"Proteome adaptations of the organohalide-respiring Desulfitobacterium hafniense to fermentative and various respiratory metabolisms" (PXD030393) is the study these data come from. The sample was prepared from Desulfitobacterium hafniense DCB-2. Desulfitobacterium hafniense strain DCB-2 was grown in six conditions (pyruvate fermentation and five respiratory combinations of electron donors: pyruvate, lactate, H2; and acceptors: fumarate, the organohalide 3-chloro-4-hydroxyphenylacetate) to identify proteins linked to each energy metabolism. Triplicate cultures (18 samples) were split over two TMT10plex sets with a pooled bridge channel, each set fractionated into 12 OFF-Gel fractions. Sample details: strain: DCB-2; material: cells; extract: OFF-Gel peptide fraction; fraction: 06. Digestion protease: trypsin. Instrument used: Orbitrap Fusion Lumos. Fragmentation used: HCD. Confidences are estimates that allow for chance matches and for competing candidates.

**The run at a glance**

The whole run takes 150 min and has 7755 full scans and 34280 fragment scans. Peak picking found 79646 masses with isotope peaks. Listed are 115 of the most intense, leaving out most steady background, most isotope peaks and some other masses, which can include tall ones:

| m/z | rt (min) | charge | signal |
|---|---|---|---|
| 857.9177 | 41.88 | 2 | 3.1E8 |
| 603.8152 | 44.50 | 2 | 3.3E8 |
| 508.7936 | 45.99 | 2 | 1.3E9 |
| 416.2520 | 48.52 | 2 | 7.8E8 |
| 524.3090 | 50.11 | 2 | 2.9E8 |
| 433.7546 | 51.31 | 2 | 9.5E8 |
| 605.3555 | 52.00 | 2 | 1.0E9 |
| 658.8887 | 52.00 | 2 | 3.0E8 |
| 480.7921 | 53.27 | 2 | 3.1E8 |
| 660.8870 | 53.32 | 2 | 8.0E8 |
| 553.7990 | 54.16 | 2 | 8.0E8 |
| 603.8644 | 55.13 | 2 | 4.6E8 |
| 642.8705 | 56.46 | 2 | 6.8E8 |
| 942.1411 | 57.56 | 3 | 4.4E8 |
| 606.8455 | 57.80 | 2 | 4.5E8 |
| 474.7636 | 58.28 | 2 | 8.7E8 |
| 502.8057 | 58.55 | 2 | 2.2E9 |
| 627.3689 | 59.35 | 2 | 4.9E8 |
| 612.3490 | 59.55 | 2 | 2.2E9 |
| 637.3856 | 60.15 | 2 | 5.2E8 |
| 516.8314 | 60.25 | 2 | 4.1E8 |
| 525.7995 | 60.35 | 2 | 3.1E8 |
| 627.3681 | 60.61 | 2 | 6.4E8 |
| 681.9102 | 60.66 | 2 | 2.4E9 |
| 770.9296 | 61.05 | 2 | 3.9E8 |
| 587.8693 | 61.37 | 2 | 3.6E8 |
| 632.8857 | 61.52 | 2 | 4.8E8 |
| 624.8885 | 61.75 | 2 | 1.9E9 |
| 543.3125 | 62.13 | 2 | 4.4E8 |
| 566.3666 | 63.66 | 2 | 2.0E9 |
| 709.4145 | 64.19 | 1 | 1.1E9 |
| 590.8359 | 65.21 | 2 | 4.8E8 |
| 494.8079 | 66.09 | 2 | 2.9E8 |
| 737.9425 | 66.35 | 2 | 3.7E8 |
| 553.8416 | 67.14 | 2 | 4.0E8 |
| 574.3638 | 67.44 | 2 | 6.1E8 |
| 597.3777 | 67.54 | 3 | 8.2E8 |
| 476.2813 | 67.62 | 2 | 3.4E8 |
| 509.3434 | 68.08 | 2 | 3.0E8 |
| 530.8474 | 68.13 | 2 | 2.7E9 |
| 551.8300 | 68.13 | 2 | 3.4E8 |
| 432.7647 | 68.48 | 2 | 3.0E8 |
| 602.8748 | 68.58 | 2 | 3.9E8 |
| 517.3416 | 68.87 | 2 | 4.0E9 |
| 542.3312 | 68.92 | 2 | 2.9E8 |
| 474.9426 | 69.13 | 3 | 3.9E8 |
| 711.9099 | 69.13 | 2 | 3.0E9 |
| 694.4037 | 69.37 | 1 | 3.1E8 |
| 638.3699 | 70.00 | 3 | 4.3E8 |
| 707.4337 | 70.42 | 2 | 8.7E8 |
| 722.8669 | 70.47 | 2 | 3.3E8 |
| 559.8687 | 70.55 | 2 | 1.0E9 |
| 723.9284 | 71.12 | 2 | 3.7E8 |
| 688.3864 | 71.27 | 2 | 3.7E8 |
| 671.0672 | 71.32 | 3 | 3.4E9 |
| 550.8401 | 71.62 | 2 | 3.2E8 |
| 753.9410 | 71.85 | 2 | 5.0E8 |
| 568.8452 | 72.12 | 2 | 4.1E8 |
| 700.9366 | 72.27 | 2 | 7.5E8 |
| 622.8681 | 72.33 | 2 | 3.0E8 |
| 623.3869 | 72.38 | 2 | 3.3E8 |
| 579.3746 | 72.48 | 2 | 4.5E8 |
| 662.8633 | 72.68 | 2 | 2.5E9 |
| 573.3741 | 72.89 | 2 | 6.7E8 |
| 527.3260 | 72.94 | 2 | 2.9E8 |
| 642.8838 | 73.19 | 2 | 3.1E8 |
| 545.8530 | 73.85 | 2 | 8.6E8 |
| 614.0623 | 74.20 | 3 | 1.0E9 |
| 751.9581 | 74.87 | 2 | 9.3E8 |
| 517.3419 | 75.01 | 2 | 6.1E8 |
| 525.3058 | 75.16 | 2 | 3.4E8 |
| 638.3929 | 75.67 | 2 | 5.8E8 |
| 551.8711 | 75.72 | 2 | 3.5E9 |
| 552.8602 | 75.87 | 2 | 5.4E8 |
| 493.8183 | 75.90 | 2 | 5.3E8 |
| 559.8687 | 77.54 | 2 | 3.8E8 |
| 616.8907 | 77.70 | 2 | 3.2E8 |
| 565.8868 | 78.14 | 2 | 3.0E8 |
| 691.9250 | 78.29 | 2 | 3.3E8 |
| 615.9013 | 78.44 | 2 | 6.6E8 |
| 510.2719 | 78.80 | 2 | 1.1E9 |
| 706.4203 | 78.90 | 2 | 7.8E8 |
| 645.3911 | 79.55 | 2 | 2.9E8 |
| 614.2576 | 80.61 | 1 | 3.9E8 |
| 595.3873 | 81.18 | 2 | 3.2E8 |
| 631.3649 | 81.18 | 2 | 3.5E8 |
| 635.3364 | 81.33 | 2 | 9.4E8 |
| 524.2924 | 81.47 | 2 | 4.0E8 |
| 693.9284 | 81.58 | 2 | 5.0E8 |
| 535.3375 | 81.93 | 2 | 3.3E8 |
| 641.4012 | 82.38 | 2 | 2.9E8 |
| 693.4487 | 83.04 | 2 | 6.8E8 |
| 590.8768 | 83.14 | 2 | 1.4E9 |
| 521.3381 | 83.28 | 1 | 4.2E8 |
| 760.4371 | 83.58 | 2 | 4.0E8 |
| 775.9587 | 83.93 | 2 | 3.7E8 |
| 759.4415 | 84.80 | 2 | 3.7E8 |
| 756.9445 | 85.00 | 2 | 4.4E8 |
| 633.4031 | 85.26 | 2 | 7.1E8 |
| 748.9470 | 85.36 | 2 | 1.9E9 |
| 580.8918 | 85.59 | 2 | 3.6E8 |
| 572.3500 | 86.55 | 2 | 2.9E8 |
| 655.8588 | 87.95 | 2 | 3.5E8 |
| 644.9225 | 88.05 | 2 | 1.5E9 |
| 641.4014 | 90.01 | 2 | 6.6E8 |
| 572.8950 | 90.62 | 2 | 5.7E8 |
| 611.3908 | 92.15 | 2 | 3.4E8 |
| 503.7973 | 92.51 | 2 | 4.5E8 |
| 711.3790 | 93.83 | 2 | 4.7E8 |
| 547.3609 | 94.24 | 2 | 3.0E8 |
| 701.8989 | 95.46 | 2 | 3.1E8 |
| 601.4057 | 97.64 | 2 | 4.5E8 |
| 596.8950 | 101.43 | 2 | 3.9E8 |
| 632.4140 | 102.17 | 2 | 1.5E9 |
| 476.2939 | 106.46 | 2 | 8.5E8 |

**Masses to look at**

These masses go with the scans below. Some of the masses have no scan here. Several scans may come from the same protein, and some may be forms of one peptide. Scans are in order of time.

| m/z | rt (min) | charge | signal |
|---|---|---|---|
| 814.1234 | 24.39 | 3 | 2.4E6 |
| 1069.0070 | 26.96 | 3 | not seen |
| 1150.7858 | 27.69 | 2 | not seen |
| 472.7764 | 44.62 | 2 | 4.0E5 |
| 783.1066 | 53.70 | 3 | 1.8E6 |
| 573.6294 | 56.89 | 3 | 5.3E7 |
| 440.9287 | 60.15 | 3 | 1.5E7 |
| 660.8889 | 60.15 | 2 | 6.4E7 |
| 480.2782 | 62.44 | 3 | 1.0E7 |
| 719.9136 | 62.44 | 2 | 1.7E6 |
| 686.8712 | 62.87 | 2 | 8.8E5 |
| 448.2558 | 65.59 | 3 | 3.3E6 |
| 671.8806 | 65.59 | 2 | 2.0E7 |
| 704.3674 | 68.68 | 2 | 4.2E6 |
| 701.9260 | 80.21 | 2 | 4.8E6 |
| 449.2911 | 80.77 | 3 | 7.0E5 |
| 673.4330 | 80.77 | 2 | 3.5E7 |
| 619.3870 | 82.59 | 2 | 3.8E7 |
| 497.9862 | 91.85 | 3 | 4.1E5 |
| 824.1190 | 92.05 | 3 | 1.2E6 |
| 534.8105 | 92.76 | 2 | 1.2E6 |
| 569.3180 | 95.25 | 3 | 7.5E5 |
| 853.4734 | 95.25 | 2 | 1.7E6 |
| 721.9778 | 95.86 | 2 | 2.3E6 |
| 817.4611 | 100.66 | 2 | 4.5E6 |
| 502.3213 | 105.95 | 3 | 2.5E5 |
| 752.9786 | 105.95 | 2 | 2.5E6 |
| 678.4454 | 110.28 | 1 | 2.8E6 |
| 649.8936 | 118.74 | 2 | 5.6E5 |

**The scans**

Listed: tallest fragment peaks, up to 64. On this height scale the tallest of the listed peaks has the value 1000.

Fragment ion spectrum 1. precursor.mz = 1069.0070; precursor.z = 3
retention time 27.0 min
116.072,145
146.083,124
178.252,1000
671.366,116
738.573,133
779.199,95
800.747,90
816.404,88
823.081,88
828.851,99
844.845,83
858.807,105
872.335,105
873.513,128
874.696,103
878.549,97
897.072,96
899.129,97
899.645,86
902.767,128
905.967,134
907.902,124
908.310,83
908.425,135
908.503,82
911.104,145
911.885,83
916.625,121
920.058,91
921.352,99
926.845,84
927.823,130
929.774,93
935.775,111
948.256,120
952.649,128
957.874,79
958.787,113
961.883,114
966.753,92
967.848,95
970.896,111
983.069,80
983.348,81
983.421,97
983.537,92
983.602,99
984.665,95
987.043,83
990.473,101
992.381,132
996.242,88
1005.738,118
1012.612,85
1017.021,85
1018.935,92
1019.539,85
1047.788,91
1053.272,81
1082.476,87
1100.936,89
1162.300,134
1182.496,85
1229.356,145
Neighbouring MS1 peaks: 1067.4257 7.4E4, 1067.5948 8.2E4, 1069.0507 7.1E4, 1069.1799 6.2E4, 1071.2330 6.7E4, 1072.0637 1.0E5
Hits: unknown

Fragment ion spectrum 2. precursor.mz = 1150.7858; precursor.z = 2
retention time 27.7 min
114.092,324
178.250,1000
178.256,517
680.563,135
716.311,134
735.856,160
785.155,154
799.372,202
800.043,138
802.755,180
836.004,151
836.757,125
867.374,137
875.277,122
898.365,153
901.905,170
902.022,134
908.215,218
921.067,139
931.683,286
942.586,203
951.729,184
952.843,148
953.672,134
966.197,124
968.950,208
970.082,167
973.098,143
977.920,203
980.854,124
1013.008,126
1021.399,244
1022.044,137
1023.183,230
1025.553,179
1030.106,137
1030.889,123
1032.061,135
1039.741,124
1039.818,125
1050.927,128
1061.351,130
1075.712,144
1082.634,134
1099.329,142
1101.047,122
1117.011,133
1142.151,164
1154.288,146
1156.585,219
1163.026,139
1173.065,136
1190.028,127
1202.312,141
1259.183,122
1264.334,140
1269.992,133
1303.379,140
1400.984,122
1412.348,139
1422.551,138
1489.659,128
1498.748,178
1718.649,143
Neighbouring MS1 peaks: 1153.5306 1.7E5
Hits: no reliable match

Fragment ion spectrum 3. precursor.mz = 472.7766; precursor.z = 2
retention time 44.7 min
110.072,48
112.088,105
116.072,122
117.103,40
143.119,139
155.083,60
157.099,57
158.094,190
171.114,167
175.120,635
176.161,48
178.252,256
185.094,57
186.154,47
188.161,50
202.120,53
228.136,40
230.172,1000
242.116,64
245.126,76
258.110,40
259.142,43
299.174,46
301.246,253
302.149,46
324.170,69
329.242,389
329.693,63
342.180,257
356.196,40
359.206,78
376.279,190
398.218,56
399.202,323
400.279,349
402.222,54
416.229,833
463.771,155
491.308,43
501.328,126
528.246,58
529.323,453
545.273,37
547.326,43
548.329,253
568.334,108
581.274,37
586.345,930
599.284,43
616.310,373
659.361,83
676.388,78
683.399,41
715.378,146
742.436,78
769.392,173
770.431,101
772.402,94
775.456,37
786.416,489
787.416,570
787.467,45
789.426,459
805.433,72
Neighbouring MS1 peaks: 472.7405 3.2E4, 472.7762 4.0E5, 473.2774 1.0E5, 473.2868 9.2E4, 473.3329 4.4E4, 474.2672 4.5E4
Hits:
1. [TMT6plex]-VAEGPSR: very strong, 99%
From: Ribonuclease P protein component (rnpA, B8G0L6)
Interpreted peaks: 175.120: y1 +R | 359.206: y3 +PS | 416.229: y4 +G | 545.273: y5 +E | 616.310: y6 +A | 329.242: b1 +[TMT6plex]-V | 400.279: b2 +A | 529.323: b3 +E | 586.345: b4 +G | 683.399: b5 +P | 770.431: b6 +S | 158.094: y1-NH3 | 245.126: y2-NH3 | 342.180: y3-NH3 | 398.218: y4-H2O | 399.202: y4-NH3 | 528.246: y5-NH3 | 599.284: y6-NH3 | 568.334: b4-H2O | 301.246: a1 | 501.328: a3 | 742.436: a6 | 463.771: prec-H2O^2+ | 155.083: int(GP) | 157.099: int(PS-CO) | 185.094: int(PS) | 242.116: int(GPS) | 258.110: int(AEG) | 112.088: imm R-NH3 | 230.172: tag ion

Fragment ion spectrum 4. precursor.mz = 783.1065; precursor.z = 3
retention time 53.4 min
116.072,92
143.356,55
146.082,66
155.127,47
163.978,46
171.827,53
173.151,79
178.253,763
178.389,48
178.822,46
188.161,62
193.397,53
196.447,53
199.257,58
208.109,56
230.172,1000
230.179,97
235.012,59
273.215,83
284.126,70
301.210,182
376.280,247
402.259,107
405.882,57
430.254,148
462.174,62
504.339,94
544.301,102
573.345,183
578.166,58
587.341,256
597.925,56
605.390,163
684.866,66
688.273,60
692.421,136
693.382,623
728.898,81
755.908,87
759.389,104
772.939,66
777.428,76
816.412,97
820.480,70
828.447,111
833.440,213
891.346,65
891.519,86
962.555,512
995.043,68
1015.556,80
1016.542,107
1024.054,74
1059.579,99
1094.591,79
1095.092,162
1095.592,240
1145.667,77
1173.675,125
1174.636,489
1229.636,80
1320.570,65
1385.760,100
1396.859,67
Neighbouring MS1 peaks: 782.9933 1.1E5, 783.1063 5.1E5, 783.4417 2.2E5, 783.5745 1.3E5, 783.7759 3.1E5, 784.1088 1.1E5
Hits:
1. [TMT6plex]-AQ[Deamidated]NNTGK[TMT6plex]PDAAQSTQK[TMT6plex]: very strong, 98%
From: 60 kDa inner membrane insertion protein (Dhaf_4959, B8G0L5)
Interpreted peaks: 376.280: y1 +K[TMT6plex] | 504.339: y2 +Q | 605.390: y3 +T | 692.421: y4 +S | 820.480: y5 +Q | 891.519: y6 +A | 962.555: y7 +A | 1174.636: y9 +PD | 1024.054: y15^2+ | 301.210: b1 +[TMT6plex]-A | 430.254: b2 +Q[Deamidated] | 544.301: b3 +N | 759.389: b5 +NT | 816.412: b6 +G | 1173.675: b7 +K[TMT6plex] | 587.341: b7^2+ | 1385.760: b9 +PD | 693.382: b9^2+ | 728.898: b10^2+ +A | 828.447: b12^2+ +AQ | 1059.579: y8-H2O | 684.866: b9-NH3^2+ | 755.908: b11-NH3^2+ | 273.215: a1 | 402.259: a2 | 777.428: prec-NH3^3+ | 284.126: int(PDA) | 230.172: tag ion

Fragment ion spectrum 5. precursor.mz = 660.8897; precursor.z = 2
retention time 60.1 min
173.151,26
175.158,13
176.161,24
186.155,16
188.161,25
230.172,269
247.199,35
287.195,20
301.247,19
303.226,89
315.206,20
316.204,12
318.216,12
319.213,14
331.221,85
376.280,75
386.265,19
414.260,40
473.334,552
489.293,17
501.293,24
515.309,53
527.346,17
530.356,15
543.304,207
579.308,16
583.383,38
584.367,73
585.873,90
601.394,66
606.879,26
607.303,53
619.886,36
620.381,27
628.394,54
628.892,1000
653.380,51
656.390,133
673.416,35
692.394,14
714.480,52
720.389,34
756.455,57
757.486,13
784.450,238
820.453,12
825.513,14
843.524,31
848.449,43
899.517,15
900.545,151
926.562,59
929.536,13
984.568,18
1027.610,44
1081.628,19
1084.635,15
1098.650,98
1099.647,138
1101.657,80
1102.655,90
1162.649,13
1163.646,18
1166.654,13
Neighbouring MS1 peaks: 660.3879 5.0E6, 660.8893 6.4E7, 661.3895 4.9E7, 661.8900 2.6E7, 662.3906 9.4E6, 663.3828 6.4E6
Hits:
1. [TMT6plex]-TM[Oxidation]EIQPK[TMT6plex]: very strong, 99%
From: 60 kDa inner membrane insertion protein (Dhaf_4959, B8G0L5)
Interpreted peaks: 376.280: y1 +K[TMT6plex] | 473.334: y2 +P | 601.394: y3 +Q | 714.480: y4 +I | 843.524: y5 +E | 331.221: b1 +[TMT6plex]-T | 607.303: b3 +M[Oxidation]E | 720.389: b4 +I | 848.449: b5 +Q | 583.383: y3-H2O | 584.367: y3-NH3 | 825.513: y5-H2O | 926.562: y6-CH4SO | 414.260: b2-CH4SO | 543.304: b3-CH4SO | 656.390: b4-CH4SO | 784.450: b5-CH4SO | 303.226: a1 | 579.308: a3 | 692.394: a4 | 820.453: a5 | 628.892: prec-CH4SO^2+ | 230.172: tag ion

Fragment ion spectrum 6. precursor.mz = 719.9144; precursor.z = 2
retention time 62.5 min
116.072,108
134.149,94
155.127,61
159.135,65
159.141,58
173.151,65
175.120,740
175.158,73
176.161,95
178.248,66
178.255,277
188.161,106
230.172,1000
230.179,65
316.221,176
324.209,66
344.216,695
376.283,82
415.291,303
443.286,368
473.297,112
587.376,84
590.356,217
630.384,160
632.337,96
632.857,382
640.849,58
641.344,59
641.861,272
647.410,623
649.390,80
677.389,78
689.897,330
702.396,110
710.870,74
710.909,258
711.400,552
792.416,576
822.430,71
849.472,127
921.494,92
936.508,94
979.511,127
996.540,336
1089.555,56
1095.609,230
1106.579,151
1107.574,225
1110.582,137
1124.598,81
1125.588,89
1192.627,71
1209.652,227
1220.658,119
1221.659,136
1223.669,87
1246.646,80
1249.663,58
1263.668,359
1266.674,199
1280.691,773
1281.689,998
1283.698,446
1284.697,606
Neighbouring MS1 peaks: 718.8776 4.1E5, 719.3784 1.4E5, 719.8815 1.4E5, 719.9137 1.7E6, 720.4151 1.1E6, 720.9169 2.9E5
Hits:
1. [TMT6plex]-NVFSDK[TMT6plex]DR: very strong, 99%
From: Rubrerythrin (Dhaf_2304, B8FTA1)
Interpreted peaks: 175.120: y1 +R | 647.410: y3 +K[TMT6plex]D | 849.472: y5 +SD | 996.540: y6 +F | 1095.609: y7 +V | 344.216: b1 +[TMT6plex]-N | 443.286: b2 +V | 590.356: b3 +F | 677.389: b4 +S | 792.416: b5 +D | 632.857: b7^2+ +K[TMT6plex]D | 630.384: y3-NH3 | 979.511: y6-NH3 | 316.221: a1 | 415.291: a2 | 649.390: a4 | 710.909: prec-H2O^2+ | 711.400: prec-NH3^2+ | 473.297: int(DK[TMT6plex]) | 230.172: tag ion

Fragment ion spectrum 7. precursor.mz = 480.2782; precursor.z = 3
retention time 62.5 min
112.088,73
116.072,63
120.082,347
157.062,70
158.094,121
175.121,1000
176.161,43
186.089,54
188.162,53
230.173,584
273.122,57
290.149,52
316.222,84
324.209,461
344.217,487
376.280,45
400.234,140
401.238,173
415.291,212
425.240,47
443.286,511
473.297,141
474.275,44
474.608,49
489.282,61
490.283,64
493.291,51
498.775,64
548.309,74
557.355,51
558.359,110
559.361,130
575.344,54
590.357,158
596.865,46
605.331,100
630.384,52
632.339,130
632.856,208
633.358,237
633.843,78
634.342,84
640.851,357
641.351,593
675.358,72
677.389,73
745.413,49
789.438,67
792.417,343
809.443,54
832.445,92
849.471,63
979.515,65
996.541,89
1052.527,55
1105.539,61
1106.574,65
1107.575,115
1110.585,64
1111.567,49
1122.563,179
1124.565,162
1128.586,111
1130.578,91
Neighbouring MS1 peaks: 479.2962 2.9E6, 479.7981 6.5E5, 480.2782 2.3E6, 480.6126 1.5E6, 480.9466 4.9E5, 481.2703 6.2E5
Same neutral mass as scan 6, in a different charge state and at about the same time. Shared peaks include that scan's b2, b3, b4, b5, b7^2+, y1, y5 and y6.
Hits:
1. [TMT6plex]-NVFSDK[TMT6plex]DR: very strong, 99%
From: Rubrerythrin (Dhaf_2304, B8FTA1)
Interpreted peaks: 175.121: y1 +R | 290.149: y2 +D | 324.209: y3^2+ +K[TMT6plex] | 849.471: y5 +SD | 425.240: y5^2+ | 996.541: y6 +F | 498.775: y6^2+ | 548.309: y7^2+ +V | 344.217: b1 +[TMT6plex]-N | 443.286: b2 +V | 590.357: b3 +F | 677.389: b4 +S | 792.417: b5 +D | 575.344: b6^2+ +K[TMT6plex] | 632.856: b7^2+ +D | 158.094: y1-NH3 | 273.122: y2-NH3 | 630.384: y3-NH3 | 745.413: y4-NH3 | 832.445: y5-NH3 | 979.515: y6-NH3 | 316.222: a1 | 415.291: a2 | 474.275: prec-H2O^3+ | 474.608: prec-NH3^3+ | 473.297: int(DK[TMT6plex]) | 675.358: int(SDK[TMT6plex]D) | 112.088: imm R-NH3 | 120.082: imm F | 230.173: tag ion | 633.358: b7^2+ 13C

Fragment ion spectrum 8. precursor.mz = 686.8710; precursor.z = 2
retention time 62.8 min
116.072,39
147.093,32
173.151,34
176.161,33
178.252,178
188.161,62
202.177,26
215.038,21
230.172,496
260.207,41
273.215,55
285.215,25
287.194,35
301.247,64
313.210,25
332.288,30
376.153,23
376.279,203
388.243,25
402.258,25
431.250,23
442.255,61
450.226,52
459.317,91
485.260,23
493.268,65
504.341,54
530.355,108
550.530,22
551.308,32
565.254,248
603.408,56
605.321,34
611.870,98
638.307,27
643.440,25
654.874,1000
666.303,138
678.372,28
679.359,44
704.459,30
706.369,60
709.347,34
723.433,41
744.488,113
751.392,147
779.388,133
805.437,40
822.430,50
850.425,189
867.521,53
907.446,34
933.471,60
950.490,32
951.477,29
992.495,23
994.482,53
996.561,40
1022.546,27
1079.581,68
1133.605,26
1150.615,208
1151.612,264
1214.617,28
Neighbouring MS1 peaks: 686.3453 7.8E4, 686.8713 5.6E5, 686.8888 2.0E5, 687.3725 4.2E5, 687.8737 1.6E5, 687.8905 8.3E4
Hits:
1. [TMT6plex]-GM[Dioxidation]DTLAM[Oxidation]K[TMT6plex]: strong, 90%
From: Serine hydroxymethyltransferase (glyA, B8FZ69)
Interpreted peaks: 376.279: y1 +K[TMT6plex] | 287.194: b1 +[TMT6plex]-G | 450.226: b2 +M[Dioxidation] | 565.254: b3 +D | 666.303: b4 +T | 779.388: b5 +L | 850.425: b6 +A | 459.317: y2-CH4SO | 530.355: y3-CH4SO | 643.440: y4-CH4SO | 744.488: y5-CH4SO | 1022.546: y7-CH4SO | 638.307: a4 | 751.392: a5 | 822.430: a6 | 654.874: prec-CH4SO^2+ | 230.172: tag ion

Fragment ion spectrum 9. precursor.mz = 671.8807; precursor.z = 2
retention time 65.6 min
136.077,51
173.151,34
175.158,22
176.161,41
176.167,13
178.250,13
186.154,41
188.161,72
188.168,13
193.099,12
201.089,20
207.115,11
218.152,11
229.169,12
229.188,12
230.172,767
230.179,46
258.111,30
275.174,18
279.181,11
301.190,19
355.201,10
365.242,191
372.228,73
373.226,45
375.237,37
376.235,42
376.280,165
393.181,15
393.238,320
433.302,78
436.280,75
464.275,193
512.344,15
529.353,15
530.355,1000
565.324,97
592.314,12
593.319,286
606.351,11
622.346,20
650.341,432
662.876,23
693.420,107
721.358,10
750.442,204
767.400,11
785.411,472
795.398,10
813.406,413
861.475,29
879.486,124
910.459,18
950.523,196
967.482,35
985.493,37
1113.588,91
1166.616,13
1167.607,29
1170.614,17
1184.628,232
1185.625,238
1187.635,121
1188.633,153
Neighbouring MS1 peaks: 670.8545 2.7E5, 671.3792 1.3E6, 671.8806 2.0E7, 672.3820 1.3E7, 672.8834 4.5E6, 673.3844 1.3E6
Hits:
1. [TMT6plex]-YAEGYPGK[TMT6plex]: very strong, 99%
From: Serine hydroxymethyltransferase (glyA, B8FZ69)
Interpreted peaks: 376.280: y1 +K[TMT6plex] | 433.302: y2 +G | 530.355: y3 +P | 693.420: y4 +Y | 750.442: y5 +G | 879.486: y6 +E | 950.523: y7 +A | 393.238: b1 +[TMT6plex]-Y | 464.275: b2 +A | 593.319: b3 +E | 650.341: b4 +G | 813.406: b5 +Y | 910.459: b6 +P | 967.482: b7 +G | 512.344: y3-H2O | 861.475: y6-H2O | 795.398: b5-H2O | 365.242: a1 | 436.280: a2 | 565.324: a3 | 622.346: a4 | 785.411: a5 | 662.876: prec-H2O^2+ | 201.089: int(AE) | 258.111: int(AEG) | 136.077: imm Y | 230.172: tag ion

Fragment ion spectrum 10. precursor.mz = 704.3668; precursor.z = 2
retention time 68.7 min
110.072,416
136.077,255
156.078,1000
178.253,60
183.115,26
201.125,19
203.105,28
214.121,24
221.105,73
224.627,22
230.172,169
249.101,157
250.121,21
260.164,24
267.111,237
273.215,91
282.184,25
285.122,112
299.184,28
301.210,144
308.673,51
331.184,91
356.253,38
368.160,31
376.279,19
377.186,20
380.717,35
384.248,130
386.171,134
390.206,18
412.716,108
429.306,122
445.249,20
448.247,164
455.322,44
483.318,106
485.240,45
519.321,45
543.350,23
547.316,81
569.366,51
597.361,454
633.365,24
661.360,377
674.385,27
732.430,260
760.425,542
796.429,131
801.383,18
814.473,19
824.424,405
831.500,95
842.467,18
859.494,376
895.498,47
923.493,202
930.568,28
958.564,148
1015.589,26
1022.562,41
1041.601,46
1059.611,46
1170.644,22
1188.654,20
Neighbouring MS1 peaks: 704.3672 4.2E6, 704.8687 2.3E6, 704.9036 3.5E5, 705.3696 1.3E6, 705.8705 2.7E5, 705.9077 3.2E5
Hits:
1. [TMT6plex]-AM[Oxidation]VNYVVTEH: very strong, 99%
From: Probable butyrate:acetyl-CoA coenzyme A-transferase (Dhaf_2858, B8FXG2)
Interpreted peaks: 156.078: y1 +H | 285.122: y2 +E | 386.171: y3 +T | 485.240: y4 +V | 301.210: b1 +[TMT6plex]-A | 448.247: b2 +M[Oxidation] | 547.316: b3 +V | 661.360: b4 +N | 824.424: b5 +Y | 923.493: b6 +V | 1022.562: b7 +V | 267.111: y2-H2O | 368.160: y3-H2O | 384.248: b2-CH4SO | 483.318: b3-CH4SO | 597.361: b4-CH4SO | 760.425: b5-CH4SO | 859.494: b6-CH4SO | 958.564: b7-CH4SO | 1059.611: b8-CH4SO | 1188.654: b9-CH4SO | 273.215: a1 | 519.321: a3 | 633.365: a4 | 796.429: a5 | 895.498: a6 | 183.115: int(VT-H2O) | 201.125: int(VT) | 214.121: int(VN) | 377.186: int(VNY) | 110.072: imm H | 136.077: imm Y | 230.172: tag ion

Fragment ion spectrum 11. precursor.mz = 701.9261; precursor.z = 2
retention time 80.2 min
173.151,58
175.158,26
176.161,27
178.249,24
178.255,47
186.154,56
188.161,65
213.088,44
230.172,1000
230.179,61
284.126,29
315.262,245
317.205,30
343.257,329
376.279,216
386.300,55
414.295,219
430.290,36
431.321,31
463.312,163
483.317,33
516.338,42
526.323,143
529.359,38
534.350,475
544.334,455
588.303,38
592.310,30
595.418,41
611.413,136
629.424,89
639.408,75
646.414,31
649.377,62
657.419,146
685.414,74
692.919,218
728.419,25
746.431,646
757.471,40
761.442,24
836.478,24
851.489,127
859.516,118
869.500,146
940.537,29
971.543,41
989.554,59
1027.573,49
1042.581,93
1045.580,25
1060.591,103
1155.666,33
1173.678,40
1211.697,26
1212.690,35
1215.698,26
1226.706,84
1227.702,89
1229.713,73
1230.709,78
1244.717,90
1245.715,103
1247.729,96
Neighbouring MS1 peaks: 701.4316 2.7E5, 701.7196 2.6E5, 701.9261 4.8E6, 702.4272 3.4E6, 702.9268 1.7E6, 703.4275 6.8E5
Hits: no confident match

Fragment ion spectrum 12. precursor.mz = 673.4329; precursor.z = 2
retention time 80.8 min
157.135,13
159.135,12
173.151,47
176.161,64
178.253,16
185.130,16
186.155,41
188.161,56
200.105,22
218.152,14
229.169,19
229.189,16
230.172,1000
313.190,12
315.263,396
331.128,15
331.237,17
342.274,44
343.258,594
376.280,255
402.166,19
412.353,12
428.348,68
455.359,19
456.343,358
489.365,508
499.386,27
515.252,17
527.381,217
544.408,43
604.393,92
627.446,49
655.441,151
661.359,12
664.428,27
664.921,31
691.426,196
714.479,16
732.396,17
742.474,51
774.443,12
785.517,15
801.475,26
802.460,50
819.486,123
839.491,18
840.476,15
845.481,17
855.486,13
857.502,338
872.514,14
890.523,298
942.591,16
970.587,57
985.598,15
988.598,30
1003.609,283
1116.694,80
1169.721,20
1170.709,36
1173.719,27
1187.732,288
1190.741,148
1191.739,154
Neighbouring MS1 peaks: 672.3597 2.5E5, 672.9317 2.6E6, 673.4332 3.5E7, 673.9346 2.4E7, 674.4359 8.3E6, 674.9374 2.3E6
Hits:
1. [TMT6plex]-IIAQSDLK[TMT6plex]: very strong, 99%
From: Probable butyrate:acetyl-CoA coenzyme A-transferase (Dhaf_2858, B8FXG2)
Interpreted peaks: 376.280: y1 +K[TMT6plex] | 489.365: y2 +L | 604.393: y3 +D | 691.426: y4 +S | 819.486: y5 +Q | 890.523: y6 +A | 1003.609: y7 +I | 343.258: b1 +[TMT6plex]-I | 456.343: b2 +I | 527.381: b3 +A | 655.441: b4 +Q | 742.474: b5 +S | 857.502: b6 +D | 970.587: b7 +L | 801.475: y5-H2O | 802.460: y5-NH3 | 872.514: y6-H2O | 985.598: y7-H2O | 839.491: b6-H2O | 840.476: b6-NH3 | 315.263: a1 | 428.348: a2 | 499.386: a3 | 627.446: a4 | 714.479: a5 | 942.591: a7 | 664.428: prec-H2O^2+ | 664.921: prec-NH3^2+ | 157.135: int(IA-CO) | 185.130: int(IA) | 200.105: int(AQ) | 313.190: int(IAQ) | 331.128: int(QSD) | 402.166: int(AQSD) | 230.172: tag ion

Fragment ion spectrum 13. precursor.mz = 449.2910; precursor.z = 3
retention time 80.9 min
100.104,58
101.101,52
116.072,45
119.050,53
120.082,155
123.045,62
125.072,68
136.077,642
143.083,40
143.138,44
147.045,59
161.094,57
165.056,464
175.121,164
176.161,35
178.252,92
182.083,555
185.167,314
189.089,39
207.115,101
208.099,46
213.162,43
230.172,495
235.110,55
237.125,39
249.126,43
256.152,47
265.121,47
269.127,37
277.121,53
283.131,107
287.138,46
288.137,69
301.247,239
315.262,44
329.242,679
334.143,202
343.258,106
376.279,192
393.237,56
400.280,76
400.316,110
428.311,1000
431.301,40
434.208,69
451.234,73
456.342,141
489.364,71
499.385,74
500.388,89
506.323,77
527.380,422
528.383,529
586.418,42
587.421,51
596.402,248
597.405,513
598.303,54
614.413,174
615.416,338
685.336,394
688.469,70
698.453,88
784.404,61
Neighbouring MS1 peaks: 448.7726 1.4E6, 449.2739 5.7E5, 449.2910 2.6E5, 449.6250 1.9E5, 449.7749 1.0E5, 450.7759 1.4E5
Same neutral mass as scan 12, in a different charge state and at about the same time. Recurring here: that scan's b1, b2, b3, y1 and y2.
Hits:
1. [TMT6plex]-IIAQSDLK[TMT6plex]: moderate, 75%
2. [TMT6plex]-IIASQDLK[TMT6plex]: very weak, 10%
These differ by one swap of neighbours.
From: Probable butyrate:acetyl-CoA coenzyme A-transferase (Dhaf_2858, B8FXG2), if the peptide is right
Interpreted peaks, assuming the first: 376.279: y1 +K[TMT6plex] | 489.364: y2 +L | 343.258: b1 +[TMT6plex]-I | 456.342: b2 +I | 527.380: b3 +A | 315.262: a1 | 499.385: a3 | 230.172: tag ion

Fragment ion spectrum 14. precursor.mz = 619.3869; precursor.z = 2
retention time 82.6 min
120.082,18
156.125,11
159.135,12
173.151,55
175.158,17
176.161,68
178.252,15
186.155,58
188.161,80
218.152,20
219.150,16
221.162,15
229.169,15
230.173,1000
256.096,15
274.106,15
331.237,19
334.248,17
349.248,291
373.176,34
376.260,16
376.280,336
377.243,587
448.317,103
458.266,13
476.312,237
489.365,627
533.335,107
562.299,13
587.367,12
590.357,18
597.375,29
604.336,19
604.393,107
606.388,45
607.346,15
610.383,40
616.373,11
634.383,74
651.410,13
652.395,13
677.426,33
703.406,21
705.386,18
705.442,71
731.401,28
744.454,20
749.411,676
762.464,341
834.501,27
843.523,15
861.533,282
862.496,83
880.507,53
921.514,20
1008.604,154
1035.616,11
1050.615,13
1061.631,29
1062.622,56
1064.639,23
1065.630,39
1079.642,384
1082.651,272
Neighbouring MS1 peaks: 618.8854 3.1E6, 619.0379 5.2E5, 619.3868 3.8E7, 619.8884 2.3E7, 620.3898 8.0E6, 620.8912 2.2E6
Hits:
1. [TMT6plex]-FVGTDIK[TMT6plex]: very strong, 99%
From: Ubiquitin-associated-domain-containing protein (Dhaf_2232, B8FSQ4)
Interpreted peaks: 376.280: y1 +K[TMT6plex] | 489.365: y2 +I | 604.393: y3 +D | 705.442: y4 +T | 762.464: y5 +G | 861.533: y6 +V | 377.243: b1 +[TMT6plex]-F | 476.312: b2 +V | 533.335: b3 +G | 634.383: b4 +T | 749.411: b5 +D | 862.496: b6 +I | 587.367: y3-NH3 | 744.454: y5-H2O | 843.523: y6-H2O | 616.373: b4-H2O | 731.401: b5-H2O | 349.248: a1 | 448.317: a2 | 606.388: a4 | 834.501: a6 | 610.383: prec-H2O^2+ | 256.096: int(GTD-H2O) | 274.106: int(GTD) | 373.176: int(VGTD) | 120.082: imm F | 230.173: tag ion

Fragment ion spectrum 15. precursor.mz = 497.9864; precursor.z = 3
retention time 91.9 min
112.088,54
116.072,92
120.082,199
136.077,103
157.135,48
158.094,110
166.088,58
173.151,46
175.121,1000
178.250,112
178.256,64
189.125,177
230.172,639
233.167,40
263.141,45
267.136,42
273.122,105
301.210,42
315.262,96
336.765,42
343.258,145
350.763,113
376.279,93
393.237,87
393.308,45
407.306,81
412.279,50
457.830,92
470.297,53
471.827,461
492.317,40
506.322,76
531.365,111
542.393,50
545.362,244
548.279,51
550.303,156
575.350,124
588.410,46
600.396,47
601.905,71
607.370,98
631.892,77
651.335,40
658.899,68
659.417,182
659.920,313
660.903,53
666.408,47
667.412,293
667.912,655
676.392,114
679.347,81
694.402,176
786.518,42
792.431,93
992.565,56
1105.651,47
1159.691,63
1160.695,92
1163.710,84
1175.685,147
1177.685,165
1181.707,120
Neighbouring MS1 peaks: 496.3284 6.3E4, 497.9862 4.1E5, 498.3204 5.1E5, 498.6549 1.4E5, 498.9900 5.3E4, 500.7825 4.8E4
Hits:
1. [TMT6plex]-IK[TMT6plex]IEFLDR: very strong, 99%
From: DUF3786 domain-containing protein (Dhaf_3721, B8FRH7)
Interpreted peaks: 175.121: y1 +R | 550.303: y4 +FLD | 679.347: y5 +E | 792.431: y6 +I | 575.350: y7^2+ +K[TMT6plex] | 343.258: b1 +[TMT6plex]-I | 350.763: b2^2+ +K[TMT6plex] | 407.306: b3^2+ +I | 471.827: b4^2+ +E | 545.362: b5^2+ +F | 601.905: b6^2+ +L | 659.417: b7^2+ +D | 158.094: y1-NH3 | 273.122: y2-NH3 | 315.262: a1 | 600.396: int(K[TMT6plex]IE) | 112.088: imm R-NH3 | 120.082: imm F | 230.172: tag ion

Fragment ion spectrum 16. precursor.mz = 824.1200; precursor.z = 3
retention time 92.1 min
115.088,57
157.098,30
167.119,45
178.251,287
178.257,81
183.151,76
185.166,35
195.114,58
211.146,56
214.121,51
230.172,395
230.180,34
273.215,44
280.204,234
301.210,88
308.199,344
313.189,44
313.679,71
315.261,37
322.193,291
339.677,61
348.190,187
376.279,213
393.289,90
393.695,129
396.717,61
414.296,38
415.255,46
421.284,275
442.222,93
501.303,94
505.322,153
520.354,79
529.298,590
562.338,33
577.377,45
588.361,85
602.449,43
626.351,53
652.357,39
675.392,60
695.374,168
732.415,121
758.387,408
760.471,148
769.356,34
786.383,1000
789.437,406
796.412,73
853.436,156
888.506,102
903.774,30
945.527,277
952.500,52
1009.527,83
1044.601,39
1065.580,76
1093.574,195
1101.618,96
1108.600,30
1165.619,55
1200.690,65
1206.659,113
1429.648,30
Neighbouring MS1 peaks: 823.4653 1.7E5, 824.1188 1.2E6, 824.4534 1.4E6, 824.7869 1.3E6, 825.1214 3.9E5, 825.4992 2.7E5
Hits:
1. [TMT6plex]-AGGNPC[Carbamidomethyl]PPIIVGVGVGGSM[Oxidation]EK[TMT6plex]: very strong, 99%
From: Hydro-lyase, Fe-S type, tartrate/fumarate subfamily, alpha subunit (Dhaf_4397, B8FVK0)
Interpreted peaks: 376.279: y1 +K[TMT6plex] | 505.322: y2 +E | 652.357: y3 +M[Oxidation] | 796.412: y5 +GS | 853.436: y6 +G | 952.500: y7 +V | 1009.527: y8 +G | 1108.600: y9 +V | 1165.619: y10 +G | 301.210: b1 +[TMT6plex]-A | 415.255: b3 +GG | 529.298: b4 +N | 626.351: b5 +P | 786.383: b6 +C[Carbamidomethyl] | 1093.574: b9 +PPI | 1206.659: b10 +I | 588.361: y3-CH4SO | 675.392: y4-CH4SO | 732.415: y5-CH4SO | 789.437: y6-CH4SO | 888.506: y7-CH4SO | 945.527: y8-CH4SO | 1044.601: y9-CH4SO | 1101.618: y10-CH4SO | 1200.690: y11-CH4SO | 769.356: b6-NH3 | 273.215: a1 | 501.303: a4 | 758.387: a6 | 1065.580: a9 | 214.121: int(GVG) | 308.199: int(PPI) | 313.189: int(VGVG) | 421.284: int(PPII) | 520.354: int(PPIIV) | 577.377: int(PPIIVG) | 230.172: tag ion

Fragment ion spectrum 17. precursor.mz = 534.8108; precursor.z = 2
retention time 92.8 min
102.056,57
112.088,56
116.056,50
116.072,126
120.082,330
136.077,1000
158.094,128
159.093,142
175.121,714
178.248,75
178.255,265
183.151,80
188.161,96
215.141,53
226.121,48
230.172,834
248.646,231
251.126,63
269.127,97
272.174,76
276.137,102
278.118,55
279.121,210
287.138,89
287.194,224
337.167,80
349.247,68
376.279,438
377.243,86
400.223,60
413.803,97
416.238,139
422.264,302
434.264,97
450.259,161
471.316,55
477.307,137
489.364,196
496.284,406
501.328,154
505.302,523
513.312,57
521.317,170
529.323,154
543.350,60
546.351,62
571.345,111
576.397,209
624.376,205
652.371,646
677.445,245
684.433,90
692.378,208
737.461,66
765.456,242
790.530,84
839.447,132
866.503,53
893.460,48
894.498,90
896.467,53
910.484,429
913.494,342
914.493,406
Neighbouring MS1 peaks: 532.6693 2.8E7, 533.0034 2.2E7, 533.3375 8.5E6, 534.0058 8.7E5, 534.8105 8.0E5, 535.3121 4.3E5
Hits:
1. [TMT6plex]-FGAFLER: very strong, 98%
From: Radical SAM domain protein (Dhaf_3861, B8FS89)
Interpreted peaks: 175.121: y1 +R | 692.378: y6 | 377.243: b1 +[TMT6plex]-F | 434.264: b2 +G | 505.302: b3 +A | 652.371: b4 +F | 765.456: b5 +L | 894.498: b6 +E | 158.094: y1-NH3 | 287.138: y2-NH3 | 400.223: y3-NH3 | 349.247: a1 | 477.307: a3 | 624.376: a4 | 737.461: a5 | 866.503: a6 | 276.137: int(GAF) | 102.056: imm E | 112.088: imm R-NH3 | 120.082: imm F | 230.172: tag ion

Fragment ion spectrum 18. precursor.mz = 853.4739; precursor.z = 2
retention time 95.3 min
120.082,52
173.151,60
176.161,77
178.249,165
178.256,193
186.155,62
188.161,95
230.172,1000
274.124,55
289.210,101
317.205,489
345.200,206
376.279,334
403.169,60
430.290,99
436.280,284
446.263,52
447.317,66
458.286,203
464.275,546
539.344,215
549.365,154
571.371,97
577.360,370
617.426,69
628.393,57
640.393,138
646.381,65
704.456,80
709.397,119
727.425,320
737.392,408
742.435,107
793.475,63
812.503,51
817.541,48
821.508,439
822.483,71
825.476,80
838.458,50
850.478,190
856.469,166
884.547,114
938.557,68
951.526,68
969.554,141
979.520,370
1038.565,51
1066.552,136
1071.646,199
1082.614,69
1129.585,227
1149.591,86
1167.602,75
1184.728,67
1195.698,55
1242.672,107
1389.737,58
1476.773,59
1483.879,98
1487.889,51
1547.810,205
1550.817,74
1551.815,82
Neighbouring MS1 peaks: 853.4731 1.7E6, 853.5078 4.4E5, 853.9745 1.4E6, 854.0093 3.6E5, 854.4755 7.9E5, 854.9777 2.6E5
Hits:
1. [TMT6plex]-SFIC[Carbamidomethyl]LESTYK[TMT6plex]: very strong, 99%
From: Probable butyrate:acetyl-CoA coenzyme A-transferase (Dhaf_2858, B8FXG2)
Interpreted peaks: 376.279: y1 +K[TMT6plex] | 539.344: y2 +Y | 640.393: y3 +T | 727.425: y4 +S | 856.469: y5 +E | 969.554: y6 +L | 1129.585: y7 +C[Carbamidomethyl] | 1242.672: y8 +I | 1389.737: y9 +F | 317.205: b1 +[TMT6plex]-S | 464.275: b2 +F | 577.360: b3 +I | 737.392: b4 +C[Carbamidomethyl] | 850.478: b5 +L | 979.520: b6 +E | 1066.552: b7 +S | 1167.602: b8 +T | 838.458: y5-H2O | 446.263: b2-H2O | 1149.591: b8-H2O | 289.210: a1 | 436.280: a2 | 549.365: a3 | 709.397: a4 | 822.483: a5 | 951.526: a6 | 1038.565: a7 | 274.124: int(IC[Carbamidomethyl]) | 403.169: int(C[Carbamidomethyl]LE) | 120.082: imm F | 230.172: tag ion

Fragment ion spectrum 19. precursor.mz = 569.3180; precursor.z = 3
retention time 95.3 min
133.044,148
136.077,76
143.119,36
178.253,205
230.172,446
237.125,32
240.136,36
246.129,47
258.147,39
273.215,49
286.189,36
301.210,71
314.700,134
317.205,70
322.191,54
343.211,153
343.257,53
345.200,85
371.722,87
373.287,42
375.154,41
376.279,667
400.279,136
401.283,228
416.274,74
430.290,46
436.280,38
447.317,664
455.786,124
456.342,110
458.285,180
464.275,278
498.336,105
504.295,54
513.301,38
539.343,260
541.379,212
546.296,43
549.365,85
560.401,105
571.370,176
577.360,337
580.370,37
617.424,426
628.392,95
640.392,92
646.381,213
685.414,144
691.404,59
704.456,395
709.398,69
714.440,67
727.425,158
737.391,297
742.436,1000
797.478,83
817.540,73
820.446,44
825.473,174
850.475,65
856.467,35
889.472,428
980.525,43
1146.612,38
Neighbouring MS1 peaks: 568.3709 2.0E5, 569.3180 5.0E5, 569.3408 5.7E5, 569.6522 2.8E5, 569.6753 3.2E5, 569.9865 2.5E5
Same neutral mass as scan 18, in a different charge state and at about the same time. Recurring here: that scan's b3, b4, b5, y1, y2, y3, y4 and y5.
Hits:
1. [TMT6plex]-SFIC[Carbamidomethyl]LESTYK[TMT6plex]: very strong, 99%
From: Probable butyrate:acetyl-CoA coenzyme A-transferase (Dhaf_2858, B8FXG2)
Interpreted peaks: 376.279: y1 +K[TMT6plex] | 539.343: y2 +Y | 640.392: y3 +T | 727.425: y4 +S | 856.467: y5 +E | 317.205: b1 +[TMT6plex]-S | 464.275: b2 +F | 577.360: b3 +I | 737.391: b4 +C[Carbamidomethyl] | 850.475: b5 +L | 436.280: a2 | 549.365: a3 | 709.398: a4 | 133.044: imm C(cam) | 136.077: imm Y | 230.172: tag ion

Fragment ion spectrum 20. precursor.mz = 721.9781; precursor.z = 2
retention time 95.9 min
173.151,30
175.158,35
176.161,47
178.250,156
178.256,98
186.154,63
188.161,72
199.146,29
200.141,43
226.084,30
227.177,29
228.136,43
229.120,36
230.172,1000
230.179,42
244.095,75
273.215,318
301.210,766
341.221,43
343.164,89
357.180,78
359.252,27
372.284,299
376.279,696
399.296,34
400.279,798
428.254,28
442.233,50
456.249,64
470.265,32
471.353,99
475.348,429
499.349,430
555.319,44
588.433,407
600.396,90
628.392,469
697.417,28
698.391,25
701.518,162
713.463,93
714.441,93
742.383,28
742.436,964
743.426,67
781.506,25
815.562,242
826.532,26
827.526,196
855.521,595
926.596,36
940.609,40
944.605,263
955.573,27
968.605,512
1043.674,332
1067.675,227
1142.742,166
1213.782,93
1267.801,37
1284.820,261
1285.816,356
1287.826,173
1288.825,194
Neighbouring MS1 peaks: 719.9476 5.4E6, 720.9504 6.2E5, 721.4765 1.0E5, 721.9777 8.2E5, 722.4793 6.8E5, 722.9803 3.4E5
Hits:
1. [TMT6plex]-AVVENILVK[TMT6plex]: very strong, 99%
From: ABC transporter related (Dhaf_3252, B8G1L8)
Interpreted peaks: 376.279: y1 +K[TMT6plex] | 475.348: y2 +V | 588.433: y3 +L | 701.518: y4 +I | 815.562: y5 +N | 944.605: y6 +E | 1043.674: y7 +V | 1142.742: y8 +V | 301.210: b1 +[TMT6plex]-A | 400.279: b2 +V | 499.349: b3 +V | 628.392: b4 +E | 742.436: b5 +N | 855.521: b6 +I | 968.605: b7 +L | 1067.675: b8 +V | 359.252: y1-NH3 | 926.596: y6-H2O | 273.215: a1 | 372.284: a2 | 471.353: a3 | 600.396: a4 | 714.441: a5 | 827.526: a6 | 940.609: a7 | 713.463: prec-NH3^2+ | 199.146: int(VV) | 200.141: int(NI-CO) | 226.084: int(EN-H2O) | 227.177: int(IL) | 228.136: int(NI) | 229.120: int(VE) | 244.095: int(EN) | 341.221: int(NIL) | 343.164: int(VEN) | 357.180: int(ENI) | 442.233: int(VVEN) | 456.249: int(VENI) | 470.265: int(ENIL) | 230.172: tag ion

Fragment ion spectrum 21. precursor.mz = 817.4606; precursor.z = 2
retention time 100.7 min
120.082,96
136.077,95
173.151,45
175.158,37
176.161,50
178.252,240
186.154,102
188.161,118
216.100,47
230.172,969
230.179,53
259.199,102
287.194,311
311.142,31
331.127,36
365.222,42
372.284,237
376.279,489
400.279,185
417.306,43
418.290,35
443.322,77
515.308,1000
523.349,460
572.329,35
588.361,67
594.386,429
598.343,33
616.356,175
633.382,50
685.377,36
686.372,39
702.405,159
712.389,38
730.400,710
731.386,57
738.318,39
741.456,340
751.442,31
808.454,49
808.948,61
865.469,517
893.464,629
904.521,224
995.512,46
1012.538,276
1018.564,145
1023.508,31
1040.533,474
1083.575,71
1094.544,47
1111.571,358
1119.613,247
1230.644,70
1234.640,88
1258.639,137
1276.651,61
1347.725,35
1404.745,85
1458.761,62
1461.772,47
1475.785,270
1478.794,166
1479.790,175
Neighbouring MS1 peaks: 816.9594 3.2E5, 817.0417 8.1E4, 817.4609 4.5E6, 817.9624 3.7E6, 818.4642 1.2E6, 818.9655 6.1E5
Hits:
1. [TMT6plex]-GLDTNYFAFK[TMT6plex]: very strong, 99%
From: NMT1/THI5 like domain protein (Dhaf_0878, B8FX55)
Interpreted peaks: 376.279: y1 +K[TMT6plex] | 523.349: y2 +F | 594.386: y3 +A | 741.456: y4 +F | 904.521: y5 +Y | 1018.564: y6 +N | 1119.613: y7 +T | 1234.640: y8 +D | 1347.725: y9 +L | 287.194: b1 +[TMT6plex]-G | 400.279: b2 +L | 515.308: b3 +D | 616.356: b4 +T | 730.400: b5 +N | 893.464: b6 +Y | 1040.533: b7 +F | 1111.571: b8 +A | 1258.639: b9 +F | 598.343: b4-H2O | 712.389: b5-H2O | 1023.508: b7-NH3 | 1094.544: b8-NH3 | 259.199: a1 | 372.284: a2 | 588.361: a4 | 702.405: a5 | 865.469: a6 | 1012.538: a7 | 1083.575: a8 | 1230.644: a9 | 808.454: prec-H2O^2+ | 808.948: prec-NH3^2+ | 216.100: int(TN) | 311.142: int(YF) | 331.127: int(DTN) | 120.082: imm F | 136.077: imm Y | 230.172: tag ion

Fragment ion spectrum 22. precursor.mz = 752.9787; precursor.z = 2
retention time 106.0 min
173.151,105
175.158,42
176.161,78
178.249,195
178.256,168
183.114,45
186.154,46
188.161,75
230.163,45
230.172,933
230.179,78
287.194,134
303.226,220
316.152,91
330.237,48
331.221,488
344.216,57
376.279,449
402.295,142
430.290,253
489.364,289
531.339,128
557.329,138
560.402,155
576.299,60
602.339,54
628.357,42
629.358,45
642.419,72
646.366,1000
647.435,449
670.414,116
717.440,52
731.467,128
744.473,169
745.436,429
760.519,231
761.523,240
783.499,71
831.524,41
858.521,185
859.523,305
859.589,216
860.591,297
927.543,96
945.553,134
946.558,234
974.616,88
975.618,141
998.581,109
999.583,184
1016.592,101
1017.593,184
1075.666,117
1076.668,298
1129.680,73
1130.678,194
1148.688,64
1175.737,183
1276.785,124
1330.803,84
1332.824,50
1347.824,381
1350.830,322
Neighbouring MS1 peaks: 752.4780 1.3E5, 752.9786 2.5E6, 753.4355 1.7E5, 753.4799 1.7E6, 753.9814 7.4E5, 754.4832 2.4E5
Hits:
1. [TMT6plex]-TVTDVISALK[TMT6plex]: very strong, 99%
From: NMT1/THI5 like domain protein (Dhaf_0878, B8FX55)
Interpreted peaks: 376.279: y1 +K[TMT6plex] | 489.364: y2 +L | 560.402: y3 +A | 647.435: y4 +S | 760.519: y5 +I | 859.589: y6 +V | 974.616: y7 +D | 1075.666: y8 +T | 331.221: b1 +[TMT6plex]-T | 430.290: b2 +V | 531.339: b3 +T | 646.366: b4 +D | 745.436: b5 +V | 858.521: b6 +I | 945.553: b7 +S | 1016.592: b8 +A | 1129.680: b9 +L | 628.357: b4-H2O | 927.543: b7-H2O | 998.581: b8-H2O | 303.226: a1 | 402.295: a2 | 717.440: a5 | 316.152: int(VTD) | 230.172: tag ion

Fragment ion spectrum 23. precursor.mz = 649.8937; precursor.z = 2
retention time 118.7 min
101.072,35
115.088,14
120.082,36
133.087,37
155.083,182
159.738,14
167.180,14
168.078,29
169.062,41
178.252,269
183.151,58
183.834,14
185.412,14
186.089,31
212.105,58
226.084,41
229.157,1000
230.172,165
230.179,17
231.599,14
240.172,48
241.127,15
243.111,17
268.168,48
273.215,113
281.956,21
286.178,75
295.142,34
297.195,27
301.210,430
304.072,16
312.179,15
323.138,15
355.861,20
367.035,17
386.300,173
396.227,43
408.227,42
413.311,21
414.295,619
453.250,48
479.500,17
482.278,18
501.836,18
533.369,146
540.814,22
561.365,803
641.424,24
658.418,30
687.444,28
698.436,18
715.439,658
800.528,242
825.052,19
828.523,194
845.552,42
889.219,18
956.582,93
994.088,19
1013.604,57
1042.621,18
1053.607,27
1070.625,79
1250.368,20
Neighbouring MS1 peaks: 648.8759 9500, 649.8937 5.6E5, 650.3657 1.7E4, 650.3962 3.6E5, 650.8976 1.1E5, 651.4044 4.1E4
Hits:
1. [TMT6plex]-AIFPGIQGGPL: very strong, 99%
From: Serine hydroxymethyltransferase (glyA, B8FZ69)
Interpreted peaks: 229.157: y2 +PL | 286.178: y3 +G | 301.210: b1 +[TMT6plex]-A | 414.295: b2 +I | 561.365: b3 +F | 658.418: b4 +P | 715.439: b5 +G | 828.523: b6 +I | 956.582: b7 +Q | 1013.604: b8 +G | 1070.625: b9 +G | 268.168: y3-H2O | 1053.607: b9-NH3 | 273.215: a1 | 386.300: a2 | 533.369: a3 | 687.444: a5 | 800.528: a6 | 155.083: int(PG) | 186.089: int(QG) | 212.105: int(GGP) | 243.111: int(QGG) | 396.227: int(PGIQ) | 453.250: int(PGIQG) | 101.072: imm Q | 120.082: imm F | 230.172: tag ion

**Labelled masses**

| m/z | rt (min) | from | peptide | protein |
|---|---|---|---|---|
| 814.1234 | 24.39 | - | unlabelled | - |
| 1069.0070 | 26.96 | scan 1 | unlabelled | - |
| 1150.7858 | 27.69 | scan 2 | unlabelled | - |
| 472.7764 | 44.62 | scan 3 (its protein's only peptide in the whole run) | [TMT6plex]-VAEGPSR | rnpA (rests on one peptide) |
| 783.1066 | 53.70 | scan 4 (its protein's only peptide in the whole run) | [TMT6plex]-AQ[Deamidated]NNTGK[TMT6plex]PDAAQSTQK[TMT6plex] | 60 kDa inner membrane insertion protein (B8G0L5) (rests on one peptide) |
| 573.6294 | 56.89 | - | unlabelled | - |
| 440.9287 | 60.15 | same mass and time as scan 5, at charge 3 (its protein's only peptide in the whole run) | [TMT6plex]-TM[Oxidation]EIQPK[TMT6plex] | 60 kDa inner membrane insertion protein (B8G0L5) (rests on one peptide) |
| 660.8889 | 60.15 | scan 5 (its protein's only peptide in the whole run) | [TMT6plex]-TM[Oxidation]EIQPK[TMT6plex] | 60 kDa inner membrane insertion protein (B8G0L5) (rests on one peptide) |
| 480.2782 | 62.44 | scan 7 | [TMT6plex]-NVFSDK[TMT6plex]DR | Rubrerythrin (B8FTA1) |
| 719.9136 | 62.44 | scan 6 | [TMT6plex]-NVFSDK[TMT6plex]DR | Rubrerythrin (B8FTA1) |
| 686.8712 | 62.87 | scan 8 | [TMT6plex]-GM[Dioxidation]DTLAM[Oxidation]K[TMT6plex] | glyA |
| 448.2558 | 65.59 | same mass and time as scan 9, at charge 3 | [TMT6plex]-YAEGYPGK[TMT6plex] | glyA |
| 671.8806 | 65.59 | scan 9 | [TMT6plex]-YAEGYPGK[TMT6plex] | glyA |
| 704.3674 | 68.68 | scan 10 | [TMT6plex]-AM[Oxidation]VNYVVTEH | Probable butyrate:acetyl-CoA coenzyme A-transferase (B8FXG2) |
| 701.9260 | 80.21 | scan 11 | unlabelled | - |
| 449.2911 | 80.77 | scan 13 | [TMT6plex]-IIAQSDLK[TMT6plex] (uncertain) | Probable butyrate:acetyl-CoA coenzyme A-transferase (B8FXG2), if the peptide is right |
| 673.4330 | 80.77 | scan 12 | [TMT6plex]-IIAQSDLK[TMT6plex] | Probable butyrate:acetyl-CoA coenzyme A-transferase (B8FXG2) |
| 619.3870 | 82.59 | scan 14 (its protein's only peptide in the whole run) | [TMT6plex]-FVGTDIK[TMT6plex] | Ubiquitin-associated-domain-containing protein (B8FSQ4) (rests on one peptide) |
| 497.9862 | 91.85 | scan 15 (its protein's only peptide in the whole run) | [TMT6plex]-IK[TMT6plex]IEFLDR | DUF3786 domain-containing protein (B8FRH7) (rests on one peptide) |
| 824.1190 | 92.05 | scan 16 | [TMT6plex]-AGGNPC[Carbamidomethyl]PPIIVGVGVGGSM[Oxidation]EK[TMT6plex] | Hydro-lyase, Fe-S type, tartrate/fumarate subfamily, alpha subunit (B8FVK0) |
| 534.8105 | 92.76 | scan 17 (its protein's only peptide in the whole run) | [TMT6plex]-FGAFLER | Radical SAM domain protein (B8FS89) (rests on one peptide) |
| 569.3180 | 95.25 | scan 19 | [TMT6plex]-SFIC[Carbamidomethyl]LESTYK[TMT6plex] | Probable butyrate:acetyl-CoA coenzyme A-transferase (B8FXG2) |
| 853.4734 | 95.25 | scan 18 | [TMT6plex]-SFIC[Carbamidomethyl]LESTYK[TMT6plex] | Probable butyrate:acetyl-CoA coenzyme A-transferase (B8FXG2) |
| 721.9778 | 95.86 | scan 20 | [TMT6plex]-AVVENILVK[TMT6plex] | ABC transporter related (B8G1L8) |
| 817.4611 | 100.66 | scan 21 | [TMT6plex]-GLDTNYFAFK[TMT6plex] | NMT1/THI5 like domain protein (B8FX55) |
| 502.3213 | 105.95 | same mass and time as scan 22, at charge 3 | [TMT6plex]-TVTDVISALK[TMT6plex] | NMT1/THI5 like domain protein (B8FX55) |
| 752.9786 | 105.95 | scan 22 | [TMT6plex]-TVTDVISALK[TMT6plex] | NMT1/THI5 like domain protein (B8FX55) |
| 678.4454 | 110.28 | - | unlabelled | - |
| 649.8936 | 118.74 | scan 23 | [TMT6plex]-AIFPGIQGGPL | glyA |

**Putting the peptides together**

- Scans 4 and 5: 2 peptides of 60 kDa inner membrane insertion protein (Dhaf_4959, B8G0L5). These scans cover residues 56-62 and 165-180 of its 231 residues.
- Scans 8, 9 and 23: 3 peptides of Serine hydroxymethyltransferase (glyA, B8FZ69). These scans cover residues 55-62, 253-263 and 371-378 of its 417 residues.
- Scans 10, 12, 18 and 19: 3 peptides of Probable butyrate:acetyl-CoA coenzyme A-transferase (Dhaf_2858, B8FXG2). These scans cover residues 229-236, 357-366 and 391-400 of its 446 residues. Scan 13 may belong here too.
- Scans 21 and 22: 2 peptides of NMT1/THI5 like domain protein (Dhaf_0878, B8FX55). These scans cover residues 180-189 and 210-219 of its 339 residues.